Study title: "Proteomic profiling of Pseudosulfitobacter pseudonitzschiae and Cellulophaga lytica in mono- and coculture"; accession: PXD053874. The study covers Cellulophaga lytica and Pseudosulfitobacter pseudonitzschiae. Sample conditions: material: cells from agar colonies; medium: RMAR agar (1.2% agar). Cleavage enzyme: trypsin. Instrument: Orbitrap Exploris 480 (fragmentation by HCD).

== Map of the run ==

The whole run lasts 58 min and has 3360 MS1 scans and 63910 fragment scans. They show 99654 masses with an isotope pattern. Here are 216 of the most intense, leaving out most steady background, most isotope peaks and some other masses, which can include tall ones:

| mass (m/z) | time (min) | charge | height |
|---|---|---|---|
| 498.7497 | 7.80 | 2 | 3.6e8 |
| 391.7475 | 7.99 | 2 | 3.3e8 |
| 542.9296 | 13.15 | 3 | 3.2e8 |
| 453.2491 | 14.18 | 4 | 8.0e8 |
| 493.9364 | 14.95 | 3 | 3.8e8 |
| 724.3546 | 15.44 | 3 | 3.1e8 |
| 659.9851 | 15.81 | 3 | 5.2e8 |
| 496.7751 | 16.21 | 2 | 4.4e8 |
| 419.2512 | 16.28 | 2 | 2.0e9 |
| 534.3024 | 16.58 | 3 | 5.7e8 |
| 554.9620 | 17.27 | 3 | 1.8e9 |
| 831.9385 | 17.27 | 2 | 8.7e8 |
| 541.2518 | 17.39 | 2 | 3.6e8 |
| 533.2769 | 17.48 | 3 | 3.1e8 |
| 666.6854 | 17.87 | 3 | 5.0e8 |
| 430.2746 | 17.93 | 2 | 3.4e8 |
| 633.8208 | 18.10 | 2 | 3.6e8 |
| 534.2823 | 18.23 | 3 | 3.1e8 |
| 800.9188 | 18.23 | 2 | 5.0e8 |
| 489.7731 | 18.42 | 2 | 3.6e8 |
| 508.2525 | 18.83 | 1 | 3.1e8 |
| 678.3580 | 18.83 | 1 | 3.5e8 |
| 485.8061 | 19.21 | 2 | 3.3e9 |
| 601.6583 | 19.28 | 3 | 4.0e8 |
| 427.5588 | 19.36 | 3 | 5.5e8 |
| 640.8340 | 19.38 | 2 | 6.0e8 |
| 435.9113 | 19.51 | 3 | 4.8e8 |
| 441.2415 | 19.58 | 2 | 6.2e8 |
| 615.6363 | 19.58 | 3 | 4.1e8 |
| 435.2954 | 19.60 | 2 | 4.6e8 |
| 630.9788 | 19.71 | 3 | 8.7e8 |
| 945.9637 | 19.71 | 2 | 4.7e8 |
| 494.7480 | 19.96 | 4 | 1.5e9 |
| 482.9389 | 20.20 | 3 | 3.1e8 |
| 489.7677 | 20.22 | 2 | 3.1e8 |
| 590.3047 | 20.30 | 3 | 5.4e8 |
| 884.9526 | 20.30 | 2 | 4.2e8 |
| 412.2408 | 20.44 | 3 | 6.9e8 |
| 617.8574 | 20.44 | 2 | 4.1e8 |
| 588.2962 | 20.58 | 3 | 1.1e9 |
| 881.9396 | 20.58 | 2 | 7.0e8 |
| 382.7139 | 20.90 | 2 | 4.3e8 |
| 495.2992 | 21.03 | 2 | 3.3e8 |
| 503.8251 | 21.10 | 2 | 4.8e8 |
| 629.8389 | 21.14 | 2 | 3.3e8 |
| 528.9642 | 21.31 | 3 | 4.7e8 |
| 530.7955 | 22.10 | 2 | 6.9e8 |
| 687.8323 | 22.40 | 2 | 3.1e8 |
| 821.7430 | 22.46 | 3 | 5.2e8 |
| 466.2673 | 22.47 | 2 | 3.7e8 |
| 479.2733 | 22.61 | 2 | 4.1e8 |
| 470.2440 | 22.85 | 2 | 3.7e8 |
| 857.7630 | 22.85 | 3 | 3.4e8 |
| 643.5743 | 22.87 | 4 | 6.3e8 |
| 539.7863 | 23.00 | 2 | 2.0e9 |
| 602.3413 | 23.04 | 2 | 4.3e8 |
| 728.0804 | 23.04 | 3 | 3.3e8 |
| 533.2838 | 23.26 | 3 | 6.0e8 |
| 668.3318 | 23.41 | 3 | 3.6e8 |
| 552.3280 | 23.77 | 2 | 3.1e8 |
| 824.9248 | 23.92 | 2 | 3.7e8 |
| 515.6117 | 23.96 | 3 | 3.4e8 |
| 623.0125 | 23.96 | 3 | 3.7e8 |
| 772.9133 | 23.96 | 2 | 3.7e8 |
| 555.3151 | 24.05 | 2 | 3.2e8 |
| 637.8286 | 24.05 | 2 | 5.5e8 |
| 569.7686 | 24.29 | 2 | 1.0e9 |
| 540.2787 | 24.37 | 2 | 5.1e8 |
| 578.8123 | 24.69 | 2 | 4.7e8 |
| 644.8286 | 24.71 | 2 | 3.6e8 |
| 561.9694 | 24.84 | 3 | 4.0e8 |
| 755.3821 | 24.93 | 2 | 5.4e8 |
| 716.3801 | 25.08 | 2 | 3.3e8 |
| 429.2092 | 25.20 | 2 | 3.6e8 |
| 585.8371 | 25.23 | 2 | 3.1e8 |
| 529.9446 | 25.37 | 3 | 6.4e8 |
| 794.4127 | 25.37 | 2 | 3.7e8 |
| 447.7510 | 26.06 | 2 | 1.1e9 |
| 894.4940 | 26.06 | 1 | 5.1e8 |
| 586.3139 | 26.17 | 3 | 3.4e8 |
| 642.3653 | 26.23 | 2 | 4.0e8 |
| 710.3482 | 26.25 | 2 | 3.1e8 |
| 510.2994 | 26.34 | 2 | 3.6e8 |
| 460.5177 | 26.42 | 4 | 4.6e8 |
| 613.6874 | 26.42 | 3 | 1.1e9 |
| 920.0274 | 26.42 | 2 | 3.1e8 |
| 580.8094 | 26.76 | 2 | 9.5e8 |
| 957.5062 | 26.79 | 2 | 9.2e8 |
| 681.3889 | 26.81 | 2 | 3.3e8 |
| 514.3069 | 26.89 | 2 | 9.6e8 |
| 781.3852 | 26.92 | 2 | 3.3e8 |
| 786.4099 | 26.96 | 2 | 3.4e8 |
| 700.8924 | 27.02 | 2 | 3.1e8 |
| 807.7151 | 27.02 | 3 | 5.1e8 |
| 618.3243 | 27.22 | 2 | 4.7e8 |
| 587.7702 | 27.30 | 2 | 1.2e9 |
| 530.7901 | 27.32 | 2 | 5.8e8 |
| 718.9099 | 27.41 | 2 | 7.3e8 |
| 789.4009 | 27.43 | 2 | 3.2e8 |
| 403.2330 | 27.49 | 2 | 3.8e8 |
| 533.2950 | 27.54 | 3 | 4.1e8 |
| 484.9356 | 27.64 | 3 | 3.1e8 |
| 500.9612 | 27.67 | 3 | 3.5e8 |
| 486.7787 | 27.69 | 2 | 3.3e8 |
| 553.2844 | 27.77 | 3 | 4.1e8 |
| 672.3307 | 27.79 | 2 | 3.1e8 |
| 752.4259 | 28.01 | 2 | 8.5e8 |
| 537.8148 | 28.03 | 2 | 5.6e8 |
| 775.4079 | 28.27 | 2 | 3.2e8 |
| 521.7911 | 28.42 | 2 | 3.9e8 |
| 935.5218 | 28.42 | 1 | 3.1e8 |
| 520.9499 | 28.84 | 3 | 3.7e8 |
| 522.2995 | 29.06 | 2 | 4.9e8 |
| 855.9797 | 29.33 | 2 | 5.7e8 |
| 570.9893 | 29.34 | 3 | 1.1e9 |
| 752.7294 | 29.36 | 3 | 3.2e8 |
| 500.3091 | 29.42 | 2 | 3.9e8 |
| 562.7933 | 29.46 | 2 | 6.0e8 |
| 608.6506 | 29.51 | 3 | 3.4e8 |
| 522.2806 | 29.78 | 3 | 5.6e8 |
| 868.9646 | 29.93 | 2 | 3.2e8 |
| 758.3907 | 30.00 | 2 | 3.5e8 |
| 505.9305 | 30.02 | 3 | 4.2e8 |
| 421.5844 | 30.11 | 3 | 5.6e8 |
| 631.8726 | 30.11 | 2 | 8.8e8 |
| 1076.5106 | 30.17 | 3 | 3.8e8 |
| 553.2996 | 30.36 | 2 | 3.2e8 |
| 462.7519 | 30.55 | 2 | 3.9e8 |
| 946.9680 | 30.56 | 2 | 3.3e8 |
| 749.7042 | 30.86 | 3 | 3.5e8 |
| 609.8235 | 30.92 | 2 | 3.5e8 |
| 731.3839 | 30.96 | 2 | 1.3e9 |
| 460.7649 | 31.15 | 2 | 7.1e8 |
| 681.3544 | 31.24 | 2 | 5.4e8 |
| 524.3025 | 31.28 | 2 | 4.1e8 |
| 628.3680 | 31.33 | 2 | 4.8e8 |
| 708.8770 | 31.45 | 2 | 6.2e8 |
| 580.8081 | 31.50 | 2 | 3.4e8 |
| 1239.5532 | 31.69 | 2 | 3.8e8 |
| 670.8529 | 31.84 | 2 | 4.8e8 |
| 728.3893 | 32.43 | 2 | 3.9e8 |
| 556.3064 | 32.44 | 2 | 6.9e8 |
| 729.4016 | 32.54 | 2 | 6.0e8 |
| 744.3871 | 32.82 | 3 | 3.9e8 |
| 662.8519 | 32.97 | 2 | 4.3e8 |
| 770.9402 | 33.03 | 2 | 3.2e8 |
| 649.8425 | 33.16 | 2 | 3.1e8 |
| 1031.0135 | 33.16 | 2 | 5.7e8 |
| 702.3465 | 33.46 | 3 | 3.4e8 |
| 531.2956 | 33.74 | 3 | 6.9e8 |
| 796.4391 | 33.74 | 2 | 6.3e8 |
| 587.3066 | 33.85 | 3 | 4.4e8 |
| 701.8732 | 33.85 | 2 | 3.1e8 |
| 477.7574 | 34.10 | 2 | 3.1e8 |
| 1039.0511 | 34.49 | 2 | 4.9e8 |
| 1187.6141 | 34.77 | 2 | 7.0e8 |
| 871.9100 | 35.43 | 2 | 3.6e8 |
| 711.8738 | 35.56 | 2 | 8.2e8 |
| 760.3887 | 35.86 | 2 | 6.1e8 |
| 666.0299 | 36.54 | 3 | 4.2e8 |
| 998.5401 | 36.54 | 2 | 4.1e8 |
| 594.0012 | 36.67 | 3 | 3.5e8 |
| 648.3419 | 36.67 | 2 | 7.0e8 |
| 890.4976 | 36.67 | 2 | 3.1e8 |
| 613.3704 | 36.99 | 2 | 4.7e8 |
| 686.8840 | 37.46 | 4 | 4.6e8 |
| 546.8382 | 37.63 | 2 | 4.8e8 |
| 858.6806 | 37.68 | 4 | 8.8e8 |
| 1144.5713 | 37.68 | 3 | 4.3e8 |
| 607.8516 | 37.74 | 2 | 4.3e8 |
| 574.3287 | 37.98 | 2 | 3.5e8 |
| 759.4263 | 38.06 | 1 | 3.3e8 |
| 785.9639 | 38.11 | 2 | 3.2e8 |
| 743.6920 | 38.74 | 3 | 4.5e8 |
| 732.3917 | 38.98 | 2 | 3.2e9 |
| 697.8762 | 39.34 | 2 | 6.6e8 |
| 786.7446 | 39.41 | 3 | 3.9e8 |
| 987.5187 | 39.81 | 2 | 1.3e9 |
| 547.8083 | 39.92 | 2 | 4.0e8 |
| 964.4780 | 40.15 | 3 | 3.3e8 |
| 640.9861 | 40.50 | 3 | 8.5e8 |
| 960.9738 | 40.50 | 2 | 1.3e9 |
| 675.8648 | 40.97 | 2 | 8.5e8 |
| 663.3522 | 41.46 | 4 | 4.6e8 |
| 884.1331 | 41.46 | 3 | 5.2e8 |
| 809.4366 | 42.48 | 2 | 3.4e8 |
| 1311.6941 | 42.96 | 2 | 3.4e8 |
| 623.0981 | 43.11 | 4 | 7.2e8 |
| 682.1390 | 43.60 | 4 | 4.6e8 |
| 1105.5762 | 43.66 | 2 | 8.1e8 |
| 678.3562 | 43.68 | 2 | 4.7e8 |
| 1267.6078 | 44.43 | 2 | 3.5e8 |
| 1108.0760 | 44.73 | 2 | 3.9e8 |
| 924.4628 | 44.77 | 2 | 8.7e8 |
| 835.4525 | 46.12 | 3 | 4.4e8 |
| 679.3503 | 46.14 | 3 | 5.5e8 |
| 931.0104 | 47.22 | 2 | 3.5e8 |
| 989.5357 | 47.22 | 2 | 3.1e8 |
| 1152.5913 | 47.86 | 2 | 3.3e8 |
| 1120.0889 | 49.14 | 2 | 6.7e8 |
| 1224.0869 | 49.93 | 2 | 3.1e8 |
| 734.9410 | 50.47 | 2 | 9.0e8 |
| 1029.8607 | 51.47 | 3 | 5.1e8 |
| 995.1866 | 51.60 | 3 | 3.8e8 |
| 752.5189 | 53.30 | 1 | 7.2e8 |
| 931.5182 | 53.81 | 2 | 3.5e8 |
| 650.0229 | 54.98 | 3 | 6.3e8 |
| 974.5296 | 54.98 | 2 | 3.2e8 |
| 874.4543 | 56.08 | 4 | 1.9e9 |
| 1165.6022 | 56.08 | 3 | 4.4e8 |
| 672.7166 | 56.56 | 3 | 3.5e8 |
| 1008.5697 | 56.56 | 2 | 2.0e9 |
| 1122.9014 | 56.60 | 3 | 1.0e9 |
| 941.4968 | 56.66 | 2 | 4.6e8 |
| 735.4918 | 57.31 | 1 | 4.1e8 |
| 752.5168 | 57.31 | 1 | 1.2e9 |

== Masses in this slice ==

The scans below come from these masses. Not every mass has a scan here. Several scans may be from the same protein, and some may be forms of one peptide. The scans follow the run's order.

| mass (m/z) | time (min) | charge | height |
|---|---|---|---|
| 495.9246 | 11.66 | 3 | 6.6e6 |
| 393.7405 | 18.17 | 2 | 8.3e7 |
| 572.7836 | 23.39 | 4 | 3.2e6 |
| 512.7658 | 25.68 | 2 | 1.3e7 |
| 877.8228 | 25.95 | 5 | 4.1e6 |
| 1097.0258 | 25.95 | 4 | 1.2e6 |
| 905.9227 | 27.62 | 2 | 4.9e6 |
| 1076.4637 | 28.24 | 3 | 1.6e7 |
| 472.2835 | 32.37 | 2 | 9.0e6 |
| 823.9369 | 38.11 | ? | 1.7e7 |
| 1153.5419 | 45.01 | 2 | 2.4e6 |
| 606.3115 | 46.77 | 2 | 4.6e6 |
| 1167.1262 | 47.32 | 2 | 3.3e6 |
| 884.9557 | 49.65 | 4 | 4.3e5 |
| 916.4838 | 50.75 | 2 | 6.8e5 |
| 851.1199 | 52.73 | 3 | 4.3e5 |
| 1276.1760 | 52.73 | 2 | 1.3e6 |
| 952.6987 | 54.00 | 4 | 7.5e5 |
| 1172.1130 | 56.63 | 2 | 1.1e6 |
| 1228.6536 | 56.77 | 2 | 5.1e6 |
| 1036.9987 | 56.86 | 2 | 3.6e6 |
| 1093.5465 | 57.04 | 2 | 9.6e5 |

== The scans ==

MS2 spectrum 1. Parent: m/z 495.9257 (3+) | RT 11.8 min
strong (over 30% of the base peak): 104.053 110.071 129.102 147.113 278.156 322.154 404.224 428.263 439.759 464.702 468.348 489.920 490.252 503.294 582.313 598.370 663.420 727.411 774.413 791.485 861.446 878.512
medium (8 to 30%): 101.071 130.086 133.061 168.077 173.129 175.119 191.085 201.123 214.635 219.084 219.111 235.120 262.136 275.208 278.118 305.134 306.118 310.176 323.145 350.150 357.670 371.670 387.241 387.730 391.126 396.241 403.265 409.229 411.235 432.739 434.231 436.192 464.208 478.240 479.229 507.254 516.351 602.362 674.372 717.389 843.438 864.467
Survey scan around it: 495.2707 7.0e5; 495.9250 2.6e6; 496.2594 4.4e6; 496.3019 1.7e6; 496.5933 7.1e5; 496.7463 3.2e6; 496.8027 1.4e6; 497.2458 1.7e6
Peptide call: unassigned
Part of the spectrum fits: ISQFIQKK [z=2] - y1 147.113, b2 201.123, y2 275.208, y3 403.265, y4 516.351, y5 663.420, b6 717.389, y7 878.512

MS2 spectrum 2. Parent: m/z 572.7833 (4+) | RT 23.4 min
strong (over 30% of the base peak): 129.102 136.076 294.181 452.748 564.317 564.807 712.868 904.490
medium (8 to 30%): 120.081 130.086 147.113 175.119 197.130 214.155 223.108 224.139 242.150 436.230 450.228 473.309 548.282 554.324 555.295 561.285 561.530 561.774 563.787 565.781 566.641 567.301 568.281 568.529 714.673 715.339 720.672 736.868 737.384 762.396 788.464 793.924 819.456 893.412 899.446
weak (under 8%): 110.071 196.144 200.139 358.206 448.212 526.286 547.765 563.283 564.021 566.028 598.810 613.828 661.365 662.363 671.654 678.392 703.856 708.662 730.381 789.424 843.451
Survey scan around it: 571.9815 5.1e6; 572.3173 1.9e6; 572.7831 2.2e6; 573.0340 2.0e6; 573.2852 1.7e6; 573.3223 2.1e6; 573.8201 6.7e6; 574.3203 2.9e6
Peptide call: unidentified

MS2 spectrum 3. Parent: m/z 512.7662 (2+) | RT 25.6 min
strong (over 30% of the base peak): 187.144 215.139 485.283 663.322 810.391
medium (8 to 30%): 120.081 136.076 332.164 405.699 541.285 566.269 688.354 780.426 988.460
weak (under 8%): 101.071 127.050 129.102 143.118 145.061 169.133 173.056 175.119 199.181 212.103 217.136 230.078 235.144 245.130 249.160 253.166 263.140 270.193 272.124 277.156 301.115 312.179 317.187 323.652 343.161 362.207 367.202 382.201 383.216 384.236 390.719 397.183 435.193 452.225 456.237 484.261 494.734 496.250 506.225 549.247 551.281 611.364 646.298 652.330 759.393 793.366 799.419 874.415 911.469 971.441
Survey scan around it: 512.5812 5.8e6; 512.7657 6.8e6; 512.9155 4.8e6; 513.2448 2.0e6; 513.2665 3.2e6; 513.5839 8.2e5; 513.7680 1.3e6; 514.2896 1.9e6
Peptide call: unassigned

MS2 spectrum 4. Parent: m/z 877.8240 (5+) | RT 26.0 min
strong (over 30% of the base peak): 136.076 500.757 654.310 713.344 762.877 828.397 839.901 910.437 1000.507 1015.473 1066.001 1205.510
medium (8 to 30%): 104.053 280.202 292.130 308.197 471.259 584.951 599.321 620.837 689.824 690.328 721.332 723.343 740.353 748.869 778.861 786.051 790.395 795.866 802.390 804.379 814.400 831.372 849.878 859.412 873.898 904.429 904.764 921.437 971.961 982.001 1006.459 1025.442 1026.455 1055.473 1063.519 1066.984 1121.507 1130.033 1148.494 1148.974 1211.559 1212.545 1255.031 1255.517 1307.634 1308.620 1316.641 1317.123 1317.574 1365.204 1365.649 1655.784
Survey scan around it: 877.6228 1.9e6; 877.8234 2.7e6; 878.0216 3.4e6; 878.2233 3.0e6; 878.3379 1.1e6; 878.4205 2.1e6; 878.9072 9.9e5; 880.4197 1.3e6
Peptide call: TIHGGQEPDKAYGAVMPPIYQTSTYAQTAPGKHNGYEYSR picked at isotope +1
Match confidence: strong, 90%
Source protein: Cystathionine gamma-lyase (Celly_1065, F0RET9)
Peak annotations:
104.053 → Imm-M
136.076 → Imm-Y
292.130 → int(YQ)
308.197 → int(PPI)
471.259 → int(PPIY)
584.951 → b17(3+)
599.321 → int(PPIYQ)
654.310 → y11(2+)
689.824 → y12(2+)
690.328 → y12(2+) M+1
713.344 → b14(2+)
723.343 → b7
740.353 → y13(2+)
762.877 → b15(2+)
795.866 → y14-17(2+)
802.390 → b8-18
804.379 → y14(2+)
828.397 → b16(2+)
839.901 → y15(2+)
910.437 → y24(3+)
921.437 → y16(2+)
971.961 → y17(2+)
982.001 → b19(2+)
1006.459 → y18-18(2+)
1015.473 → y18(2+)
1025.442 → y8
1063.519 → b10
1066.001 → y19(2+)
1121.507 → y20-17(2+)
1130.033 → y20(2+)
1211.559 → y21(2+)
1316.641 → y23(2+)
1655.784 → b16

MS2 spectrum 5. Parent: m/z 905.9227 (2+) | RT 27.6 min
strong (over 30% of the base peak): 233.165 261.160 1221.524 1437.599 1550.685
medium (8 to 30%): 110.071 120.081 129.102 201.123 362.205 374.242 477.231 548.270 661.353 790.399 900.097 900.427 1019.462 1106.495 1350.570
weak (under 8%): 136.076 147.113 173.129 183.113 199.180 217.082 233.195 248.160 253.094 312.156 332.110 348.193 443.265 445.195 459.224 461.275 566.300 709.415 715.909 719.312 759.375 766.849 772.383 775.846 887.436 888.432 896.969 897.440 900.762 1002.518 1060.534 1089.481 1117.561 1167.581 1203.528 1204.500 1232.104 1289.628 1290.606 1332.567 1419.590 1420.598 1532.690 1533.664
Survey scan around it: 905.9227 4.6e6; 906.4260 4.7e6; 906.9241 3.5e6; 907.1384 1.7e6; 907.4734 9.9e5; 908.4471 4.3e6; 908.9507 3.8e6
Peptide call: unidentified

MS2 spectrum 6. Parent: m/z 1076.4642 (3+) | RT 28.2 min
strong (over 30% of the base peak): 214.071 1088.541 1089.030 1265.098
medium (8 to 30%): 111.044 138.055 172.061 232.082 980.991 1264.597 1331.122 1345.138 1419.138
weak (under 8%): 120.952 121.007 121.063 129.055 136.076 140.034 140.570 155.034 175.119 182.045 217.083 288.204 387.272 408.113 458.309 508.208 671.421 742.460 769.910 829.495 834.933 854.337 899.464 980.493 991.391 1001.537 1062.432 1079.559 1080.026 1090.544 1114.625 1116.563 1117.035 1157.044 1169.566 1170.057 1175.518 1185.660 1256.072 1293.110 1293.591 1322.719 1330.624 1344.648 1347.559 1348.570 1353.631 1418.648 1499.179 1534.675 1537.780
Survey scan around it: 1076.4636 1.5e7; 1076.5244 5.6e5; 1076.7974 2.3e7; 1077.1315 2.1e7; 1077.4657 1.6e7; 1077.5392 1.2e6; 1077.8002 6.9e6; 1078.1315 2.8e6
Peptide call: unidentified

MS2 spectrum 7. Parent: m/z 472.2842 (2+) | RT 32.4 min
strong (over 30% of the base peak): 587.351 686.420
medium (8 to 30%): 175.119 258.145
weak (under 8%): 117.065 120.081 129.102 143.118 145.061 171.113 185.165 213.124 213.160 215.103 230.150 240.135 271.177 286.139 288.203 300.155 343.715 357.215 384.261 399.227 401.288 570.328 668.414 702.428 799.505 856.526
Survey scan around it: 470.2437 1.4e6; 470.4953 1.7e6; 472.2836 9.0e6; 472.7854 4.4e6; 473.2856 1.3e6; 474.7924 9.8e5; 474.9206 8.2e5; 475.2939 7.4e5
Peptide call: SGIVDALIR
Match confidence: very strong, 99%
Source protein: Cystathionine gamma-lyase (Celly_1065, F0RET9)
Peak annotations:
117.065 → a2
143.118 → int(GI-28)
145.061 → b2
171.113 → int(GI)
175.119 → y1
185.165 → int(IV-28)
213.160 → int(IV)
215.103 → int(VD)
230.150 → a3
240.135 → b3-18
258.145 → b3
271.177 → y2-17
286.139 → int(VDA)
288.203 → y2
300.155 → int(DAL)
343.715 → y6(2+)
357.215 → b4
384.261 → y3-17
399.227 → int(IVDA)
401.288 → y3
570.328 → y5-17
587.351 → y5
668.414 → y6-18
686.420 → y6
799.505 → y7
856.526 → y8

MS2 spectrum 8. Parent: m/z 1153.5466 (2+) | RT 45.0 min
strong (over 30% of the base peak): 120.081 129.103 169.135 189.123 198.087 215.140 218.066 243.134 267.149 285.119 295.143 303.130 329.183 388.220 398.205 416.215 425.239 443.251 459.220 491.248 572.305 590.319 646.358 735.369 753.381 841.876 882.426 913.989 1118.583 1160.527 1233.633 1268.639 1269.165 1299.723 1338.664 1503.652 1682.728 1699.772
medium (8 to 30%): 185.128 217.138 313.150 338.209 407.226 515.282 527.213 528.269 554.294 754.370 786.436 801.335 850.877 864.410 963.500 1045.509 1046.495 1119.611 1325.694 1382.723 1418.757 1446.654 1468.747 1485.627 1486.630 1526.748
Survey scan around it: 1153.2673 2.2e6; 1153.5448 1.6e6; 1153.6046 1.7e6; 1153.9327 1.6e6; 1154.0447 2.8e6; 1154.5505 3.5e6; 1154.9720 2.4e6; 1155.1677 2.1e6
Peptide call: unknown

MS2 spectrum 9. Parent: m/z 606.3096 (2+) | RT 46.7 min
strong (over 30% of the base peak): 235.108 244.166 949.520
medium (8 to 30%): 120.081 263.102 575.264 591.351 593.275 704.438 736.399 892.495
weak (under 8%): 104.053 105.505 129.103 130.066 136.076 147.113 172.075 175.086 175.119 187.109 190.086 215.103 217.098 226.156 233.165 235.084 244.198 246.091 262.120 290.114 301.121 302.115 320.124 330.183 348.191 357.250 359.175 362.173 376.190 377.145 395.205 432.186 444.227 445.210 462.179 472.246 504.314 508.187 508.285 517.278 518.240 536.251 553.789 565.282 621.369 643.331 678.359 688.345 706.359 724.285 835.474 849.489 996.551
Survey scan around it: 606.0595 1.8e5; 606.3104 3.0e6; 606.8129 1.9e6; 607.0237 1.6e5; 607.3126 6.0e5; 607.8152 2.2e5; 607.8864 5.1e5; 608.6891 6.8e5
Peptide call: DFGGMLSFIPK
Match confidence: very strong, 99%
Source protein: Cystathionine gamma-lyase (Celly_1065, F0RET9)
Peak annotations:
104.053 → Imm-M
120.081 → Imm-F
129.103 → y1-18
147.113 → y1
226.156 → y2-18
235.108 → a2
244.166 → y2
246.091 → int(GGM)
262.120 → int(FGG)
263.102 → b2
302.115 → b3-18
320.124 → b3
330.183 → int(LSF-18)
348.191 → int(LSF)
357.250 → y3
359.175 → int(GGML)
377.145 → b4
504.314 → y4
508.187 → b5
591.351 → y5
704.438 → y6
835.474 → y7
892.495 → y8
949.520 → y9
Likely co-fragmented peptide: DVFIDLLGYR [z=2] - y1 175.119, b2 215.103, b3 362.173, y3 395.205, y4 508.285, y5 621.369, y6 736.399, y7 849.489, y8 996.551

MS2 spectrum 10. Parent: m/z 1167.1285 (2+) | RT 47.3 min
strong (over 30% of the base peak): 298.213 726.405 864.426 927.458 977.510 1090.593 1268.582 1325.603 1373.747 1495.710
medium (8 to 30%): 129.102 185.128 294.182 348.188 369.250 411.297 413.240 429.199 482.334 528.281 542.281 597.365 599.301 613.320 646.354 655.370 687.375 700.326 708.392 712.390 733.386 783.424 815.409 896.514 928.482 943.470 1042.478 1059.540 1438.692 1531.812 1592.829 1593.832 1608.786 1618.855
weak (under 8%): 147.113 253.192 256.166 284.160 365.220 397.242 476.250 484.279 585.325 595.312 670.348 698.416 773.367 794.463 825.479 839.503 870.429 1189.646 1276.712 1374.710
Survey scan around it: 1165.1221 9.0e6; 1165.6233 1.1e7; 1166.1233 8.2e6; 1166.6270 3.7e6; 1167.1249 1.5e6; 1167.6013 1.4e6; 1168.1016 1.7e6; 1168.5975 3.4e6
Peptide call: no peptide assigned

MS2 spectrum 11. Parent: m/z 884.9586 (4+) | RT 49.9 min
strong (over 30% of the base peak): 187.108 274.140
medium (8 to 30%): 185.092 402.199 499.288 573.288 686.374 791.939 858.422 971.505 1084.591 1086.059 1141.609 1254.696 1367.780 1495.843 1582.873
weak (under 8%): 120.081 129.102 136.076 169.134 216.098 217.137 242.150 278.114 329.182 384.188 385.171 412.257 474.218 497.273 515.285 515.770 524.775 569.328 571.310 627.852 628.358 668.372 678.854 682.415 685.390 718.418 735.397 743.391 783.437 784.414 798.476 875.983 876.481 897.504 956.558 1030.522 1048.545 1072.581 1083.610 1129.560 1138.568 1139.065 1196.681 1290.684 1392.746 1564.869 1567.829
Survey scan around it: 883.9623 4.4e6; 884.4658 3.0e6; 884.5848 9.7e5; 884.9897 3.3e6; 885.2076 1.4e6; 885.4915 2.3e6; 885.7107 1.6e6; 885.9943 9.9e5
Peptide call: HSIPLAVDNTFATPYLQTPLDLGADIVMHSATK
Match confidence: weak, 60%
Source protein: Cystathionine gamma-lyase (Celly_1065, F0RET9), if the peptide is right
Peak annotations:
120.081 → Imm-F
129.102 → y1-18
136.076 → Imm-Y
515.770 → b10-18(2+)
524.775 → b10(2+)
718.418 → b7
784.414 → y15(2+)
1030.522 → b10-18
1048.545 → b10
1129.560 → y11
1139.065 → b21-18(2+)
1567.829 → y15

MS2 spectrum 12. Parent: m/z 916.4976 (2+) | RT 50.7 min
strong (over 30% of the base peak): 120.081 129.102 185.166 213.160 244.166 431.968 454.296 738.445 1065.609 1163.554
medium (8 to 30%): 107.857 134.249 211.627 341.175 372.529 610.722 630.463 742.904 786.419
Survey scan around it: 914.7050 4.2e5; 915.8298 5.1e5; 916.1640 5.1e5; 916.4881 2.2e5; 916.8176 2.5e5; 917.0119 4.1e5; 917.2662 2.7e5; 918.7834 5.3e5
Peptide call: unknown

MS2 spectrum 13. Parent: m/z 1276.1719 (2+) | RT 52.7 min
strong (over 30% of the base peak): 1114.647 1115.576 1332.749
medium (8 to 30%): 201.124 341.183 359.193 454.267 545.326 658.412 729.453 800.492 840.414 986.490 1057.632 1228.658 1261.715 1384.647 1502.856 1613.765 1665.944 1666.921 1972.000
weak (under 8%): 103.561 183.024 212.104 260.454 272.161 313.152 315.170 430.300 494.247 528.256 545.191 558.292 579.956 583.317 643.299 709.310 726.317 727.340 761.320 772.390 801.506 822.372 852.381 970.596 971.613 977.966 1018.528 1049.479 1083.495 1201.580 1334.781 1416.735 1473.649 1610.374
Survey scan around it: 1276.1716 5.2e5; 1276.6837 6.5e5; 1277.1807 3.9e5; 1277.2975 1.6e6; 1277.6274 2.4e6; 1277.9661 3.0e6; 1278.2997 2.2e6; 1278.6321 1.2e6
Peptide call: SLASIENGNYGIAFGSGIAAIDAVIK
Match confidence: very strong, 99%
Source protein: Cystathionine gamma-lyase (Celly_1065, F0RET9)
Peak annotations:
201.124 → b2
272.161 → b3
341.183 → b4-18
359.193 → b4
430.300 → y4
454.267 → b5-18
545.326 → y5
583.317 → b6-18
658.412 → y6
729.453 → y7
772.390 → b8
800.492 → y8
970.596 → y10
1049.479 → b10
1057.632 → y11
1114.647 → y12
1201.580 → b12-18
1261.715 → y13
1332.749 → y14
1502.856 → y16
1665.944 → y17

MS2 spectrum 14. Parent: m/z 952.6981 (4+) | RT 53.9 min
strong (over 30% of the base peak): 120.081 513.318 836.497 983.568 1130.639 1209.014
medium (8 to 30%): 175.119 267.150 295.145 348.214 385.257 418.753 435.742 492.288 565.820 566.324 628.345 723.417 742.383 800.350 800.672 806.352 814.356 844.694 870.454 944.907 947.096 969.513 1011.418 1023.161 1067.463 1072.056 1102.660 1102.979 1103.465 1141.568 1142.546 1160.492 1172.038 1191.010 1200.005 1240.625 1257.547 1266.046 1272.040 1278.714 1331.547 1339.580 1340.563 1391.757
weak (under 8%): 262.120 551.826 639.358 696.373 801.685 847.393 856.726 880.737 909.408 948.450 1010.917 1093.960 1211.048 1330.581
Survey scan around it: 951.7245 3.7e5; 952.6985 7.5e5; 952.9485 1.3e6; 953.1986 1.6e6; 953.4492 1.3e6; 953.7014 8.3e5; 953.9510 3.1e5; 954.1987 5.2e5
Peptide call: no peptide assigned

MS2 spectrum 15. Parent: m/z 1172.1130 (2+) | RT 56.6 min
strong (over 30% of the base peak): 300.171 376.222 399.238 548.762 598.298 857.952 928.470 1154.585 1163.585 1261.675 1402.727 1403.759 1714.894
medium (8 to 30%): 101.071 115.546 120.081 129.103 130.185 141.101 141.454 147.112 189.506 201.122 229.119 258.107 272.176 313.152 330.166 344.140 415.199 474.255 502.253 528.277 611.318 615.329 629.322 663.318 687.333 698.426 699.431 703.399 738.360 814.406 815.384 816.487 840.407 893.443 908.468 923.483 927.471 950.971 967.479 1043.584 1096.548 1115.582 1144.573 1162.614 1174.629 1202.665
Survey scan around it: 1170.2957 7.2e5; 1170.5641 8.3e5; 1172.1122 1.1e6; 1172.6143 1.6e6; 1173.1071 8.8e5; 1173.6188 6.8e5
Peptide call: IWVETPTNPMMNIIDIVAASK
Match confidence: very strong, 99%
Source protein: Cystathionine gamma-lyase (Celly_1065, F0RET9)
Peak annotations:
129.103 → y1-18
147.112 → y1
201.122 → int(VE-28)
229.119 → int(VE)
272.176 → a2
300.171 → b2
313.152 → int(PTN)
330.166 → int(VET)
376.222 → y4
399.238 → b3
415.199 → int(WVE)
528.277 → b4
611.318 → b5-18
629.322 → b5
703.399 → y7
816.487 → y8
857.952 → y16(2+)
908.468 → y17(2+)
1115.582 → y20(2+)
1163.585 → precursor-17(2+)
1174.629 → y11
1402.727 → y13
1714.894 → y16

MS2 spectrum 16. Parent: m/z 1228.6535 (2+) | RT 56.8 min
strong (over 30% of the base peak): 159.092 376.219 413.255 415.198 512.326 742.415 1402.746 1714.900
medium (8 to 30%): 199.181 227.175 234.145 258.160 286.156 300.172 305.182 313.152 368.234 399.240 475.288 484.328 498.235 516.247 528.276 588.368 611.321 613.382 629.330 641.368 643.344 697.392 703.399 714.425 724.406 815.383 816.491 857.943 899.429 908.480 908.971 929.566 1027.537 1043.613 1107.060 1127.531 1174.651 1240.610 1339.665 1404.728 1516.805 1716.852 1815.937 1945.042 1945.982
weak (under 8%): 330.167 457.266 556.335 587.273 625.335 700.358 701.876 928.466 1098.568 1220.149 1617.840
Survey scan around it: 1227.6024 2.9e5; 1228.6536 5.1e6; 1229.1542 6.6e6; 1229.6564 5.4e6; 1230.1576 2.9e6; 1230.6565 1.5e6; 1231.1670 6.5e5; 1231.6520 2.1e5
Compared with scan 15, the neutral mass is about 113.08 Da heavier. Recurring here: that scan's y4, y7, y8, y11, y13, y16, y16(2+) and y17(2+). Moved by the same mass: that scan's b2 to 413.255 (b3 here), b3 to 512.326 (b4 here), b4 to 641.368 (b5 here), b5 to 742.415 (b6 here).
Peptide call: LIWVETPTNPMMNIIDIVAASK
Match confidence: very strong, 99%
Source protein: Cystathionine gamma-lyase (Celly_1065, F0RET9)
Peak annotations:
159.092 → Imm-W
199.181 → a2
227.175 → b2
234.145 → y2
258.160 → int(WV-28)
286.156 → int(WV)
300.172 → int(IW)
305.182 → y3
313.152 → int(PTN)
330.167 → int(VET)
376.219 → y4
399.240 → int(IWV)
413.255 → b3
415.198 → int(WVE)
475.288 → y5
484.328 → a4
512.326 → b4
516.247 → int(WVET)
587.273 → int(PMMNI)
588.368 → y6
641.368 → b5
701.876 → y13(2+)
703.399 → y7
724.406 → b6-18
742.415 → b6
816.491 → y8
857.943 → y16(2+)
908.480 → y17(2+)
929.566 → y9
1043.613 → y10
1107.060 → y20-17(2+)
1174.651 → y11
1220.149 → precursor-17(2+)
1402.746 → y13
1516.805 → y14
1617.840 → y15
1714.900 → y16
1815.937 → y17

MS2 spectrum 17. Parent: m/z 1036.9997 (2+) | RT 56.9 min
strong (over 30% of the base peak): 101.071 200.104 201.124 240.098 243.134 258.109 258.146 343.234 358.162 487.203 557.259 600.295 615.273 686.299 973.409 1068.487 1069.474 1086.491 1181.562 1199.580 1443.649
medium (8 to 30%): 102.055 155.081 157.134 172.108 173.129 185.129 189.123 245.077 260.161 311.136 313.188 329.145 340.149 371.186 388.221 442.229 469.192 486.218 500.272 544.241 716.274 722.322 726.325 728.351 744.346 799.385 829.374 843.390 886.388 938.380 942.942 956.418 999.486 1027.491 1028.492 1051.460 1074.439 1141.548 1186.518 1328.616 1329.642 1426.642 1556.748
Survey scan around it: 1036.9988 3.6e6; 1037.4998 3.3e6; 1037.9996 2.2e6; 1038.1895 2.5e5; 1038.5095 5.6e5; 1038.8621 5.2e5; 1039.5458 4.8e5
Peptide call: SIGIEDENDLIEDLEQAIG
Match confidence: very strong, 99%
Source protein: Cystathionine gamma-lyase (Celly_1065, F0RET9)
Peak annotations:
101.071 → Imm-Q
102.055 → Imm-E
157.134 → int(AI-28)
172.108 → int(QA-28)
173.129 → a2
185.129 → int(AI)
189.123 → y2
200.104 → int(QA)
201.124 → b2
240.098 → int(EQ-18)
243.134 → int(IE)
245.077 → int(ED)
258.109 → int(EQ)
258.146 → b3
260.161 → y3
311.136 → int(EQA-18)
313.188 → int(QAI)
329.145 → int(EQA)
340.149 → int(IED-18)
358.162 → int(IED)
388.221 → y4
442.229 → int(LEQA)
486.218 → int(DLEQ)
487.203 → int(IEDE)
500.272 → b5
726.325 → b7-18
728.351 → y7-17
744.346 → b7
973.409 → b9
1028.492 → precursor-17(2+)
1068.487 → b10-18
1069.474 → b10-17
1086.491 → b10
1181.562 → b11-18
1199.580 → b11
1328.616 → b12
1329.642 → y12
1426.642 → b13-17
1443.649 → b13
1556.748 → b14

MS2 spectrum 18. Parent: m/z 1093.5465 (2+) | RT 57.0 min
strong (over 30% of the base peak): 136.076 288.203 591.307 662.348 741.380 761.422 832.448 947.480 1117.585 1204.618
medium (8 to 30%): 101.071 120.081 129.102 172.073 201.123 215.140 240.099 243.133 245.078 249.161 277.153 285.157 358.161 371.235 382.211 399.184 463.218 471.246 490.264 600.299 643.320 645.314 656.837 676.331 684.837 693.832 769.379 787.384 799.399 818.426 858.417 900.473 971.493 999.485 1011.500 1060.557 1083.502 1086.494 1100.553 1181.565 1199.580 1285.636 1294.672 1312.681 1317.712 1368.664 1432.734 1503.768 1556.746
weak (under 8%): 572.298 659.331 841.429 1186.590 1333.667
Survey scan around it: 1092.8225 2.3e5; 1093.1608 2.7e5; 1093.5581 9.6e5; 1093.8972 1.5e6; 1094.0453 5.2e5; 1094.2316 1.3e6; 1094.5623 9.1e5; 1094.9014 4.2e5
Compared with scan 17, the neutral mass is about 113.09 Da heavier. Shifted by that mass: scan 17's b3 to 371.235 (b4 here), b9 to 1086.494 (b10 here), b10 to 1199.580 (b11 here), b11 to 1312.681 (b12 here), b13 to 1556.746 (b14 here).
Peptide call: LSIGIEDENDLIEDLEQAIG
Match confidence: moderate, 80%
Source protein: Cystathionine gamma-lyase (Celly_1065, F0RET9), if the peptide is right
Peak annotations:
101.071 → Imm-Q
201.123 → b2
371.235 → b4
1086.494 → b10
1181.565 → b11-18
1199.580 → b11
1294.672 → b12-18
1312.681 → b12
1556.746 → b14

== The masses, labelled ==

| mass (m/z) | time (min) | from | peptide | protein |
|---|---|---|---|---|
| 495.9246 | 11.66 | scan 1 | unknown | - |
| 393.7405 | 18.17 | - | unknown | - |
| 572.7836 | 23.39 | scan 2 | unknown | - |
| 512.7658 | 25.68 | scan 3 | unknown | - |
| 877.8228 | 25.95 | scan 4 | TIHGGQEPDKAYGAVMPPIYQTSTYAQTAPGKHNGYEYSR picked at isotope +1 | Cystathionine gamma-lyase (F0RET9) |
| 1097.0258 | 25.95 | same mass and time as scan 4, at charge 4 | TIHGGQEPDKAYGAVMPPIYQTSTYAQTAPGKHNGYEYSR picked at isotope +1 | Cystathionine gamma-lyase (F0RET9) |
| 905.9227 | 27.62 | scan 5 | unknown | - |
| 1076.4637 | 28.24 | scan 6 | unknown | - |
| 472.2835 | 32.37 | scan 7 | SGIVDALIR | Cystathionine gamma-lyase (F0RET9) |
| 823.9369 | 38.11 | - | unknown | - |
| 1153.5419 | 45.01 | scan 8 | unknown | - |
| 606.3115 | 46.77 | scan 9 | DFGGMLSFIPK | Cystathionine gamma-lyase (F0RET9) |
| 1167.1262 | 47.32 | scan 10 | unknown | - |
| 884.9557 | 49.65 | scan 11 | HSIPLAVDNTFATPYLQTPLDLGADIVMHSATK (uncertain) | Cystathionine gamma-lyase (F0RET9), if the peptide is right |
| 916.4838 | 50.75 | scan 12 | unknown | - |
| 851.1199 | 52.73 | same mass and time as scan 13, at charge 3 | SLASIENGNYGIAFGSGIAAIDAVIK | Cystathionine gamma-lyase (F0RET9) |
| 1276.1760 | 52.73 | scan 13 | SLASIENGNYGIAFGSGIAAIDAVIK | Cystathionine gamma-lyase (F0RET9) |
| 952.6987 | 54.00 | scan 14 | unknown | - |
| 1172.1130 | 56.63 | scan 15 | IWVETPTNPMMNIIDIVAASK | Cystathionine gamma-lyase (F0RET9) |
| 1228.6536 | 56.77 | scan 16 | LIWVETPTNPMMNIIDIVAASK | Cystathionine gamma-lyase (F0RET9) |
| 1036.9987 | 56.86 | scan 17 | SIGIEDENDLIEDLEQAIG | Cystathionine gamma-lyase (F0RET9) |
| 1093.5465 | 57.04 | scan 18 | LSIGIEDENDLIEDLEQAIG (uncertain) | Cystathionine gamma-lyase (F0RET9), if the peptide is right |

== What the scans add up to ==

- Scans 4, 7, 9, 13, 15, 16 and 17: 7 peptides of Cystathionine gamma-lyase (Celly_1065, F0RET9). These scans cover residues 12-51, 63-88, 142-163, 297-307, 356-364 and 366-384 of its 384 residues. Scans 11 and 18 may belong here too.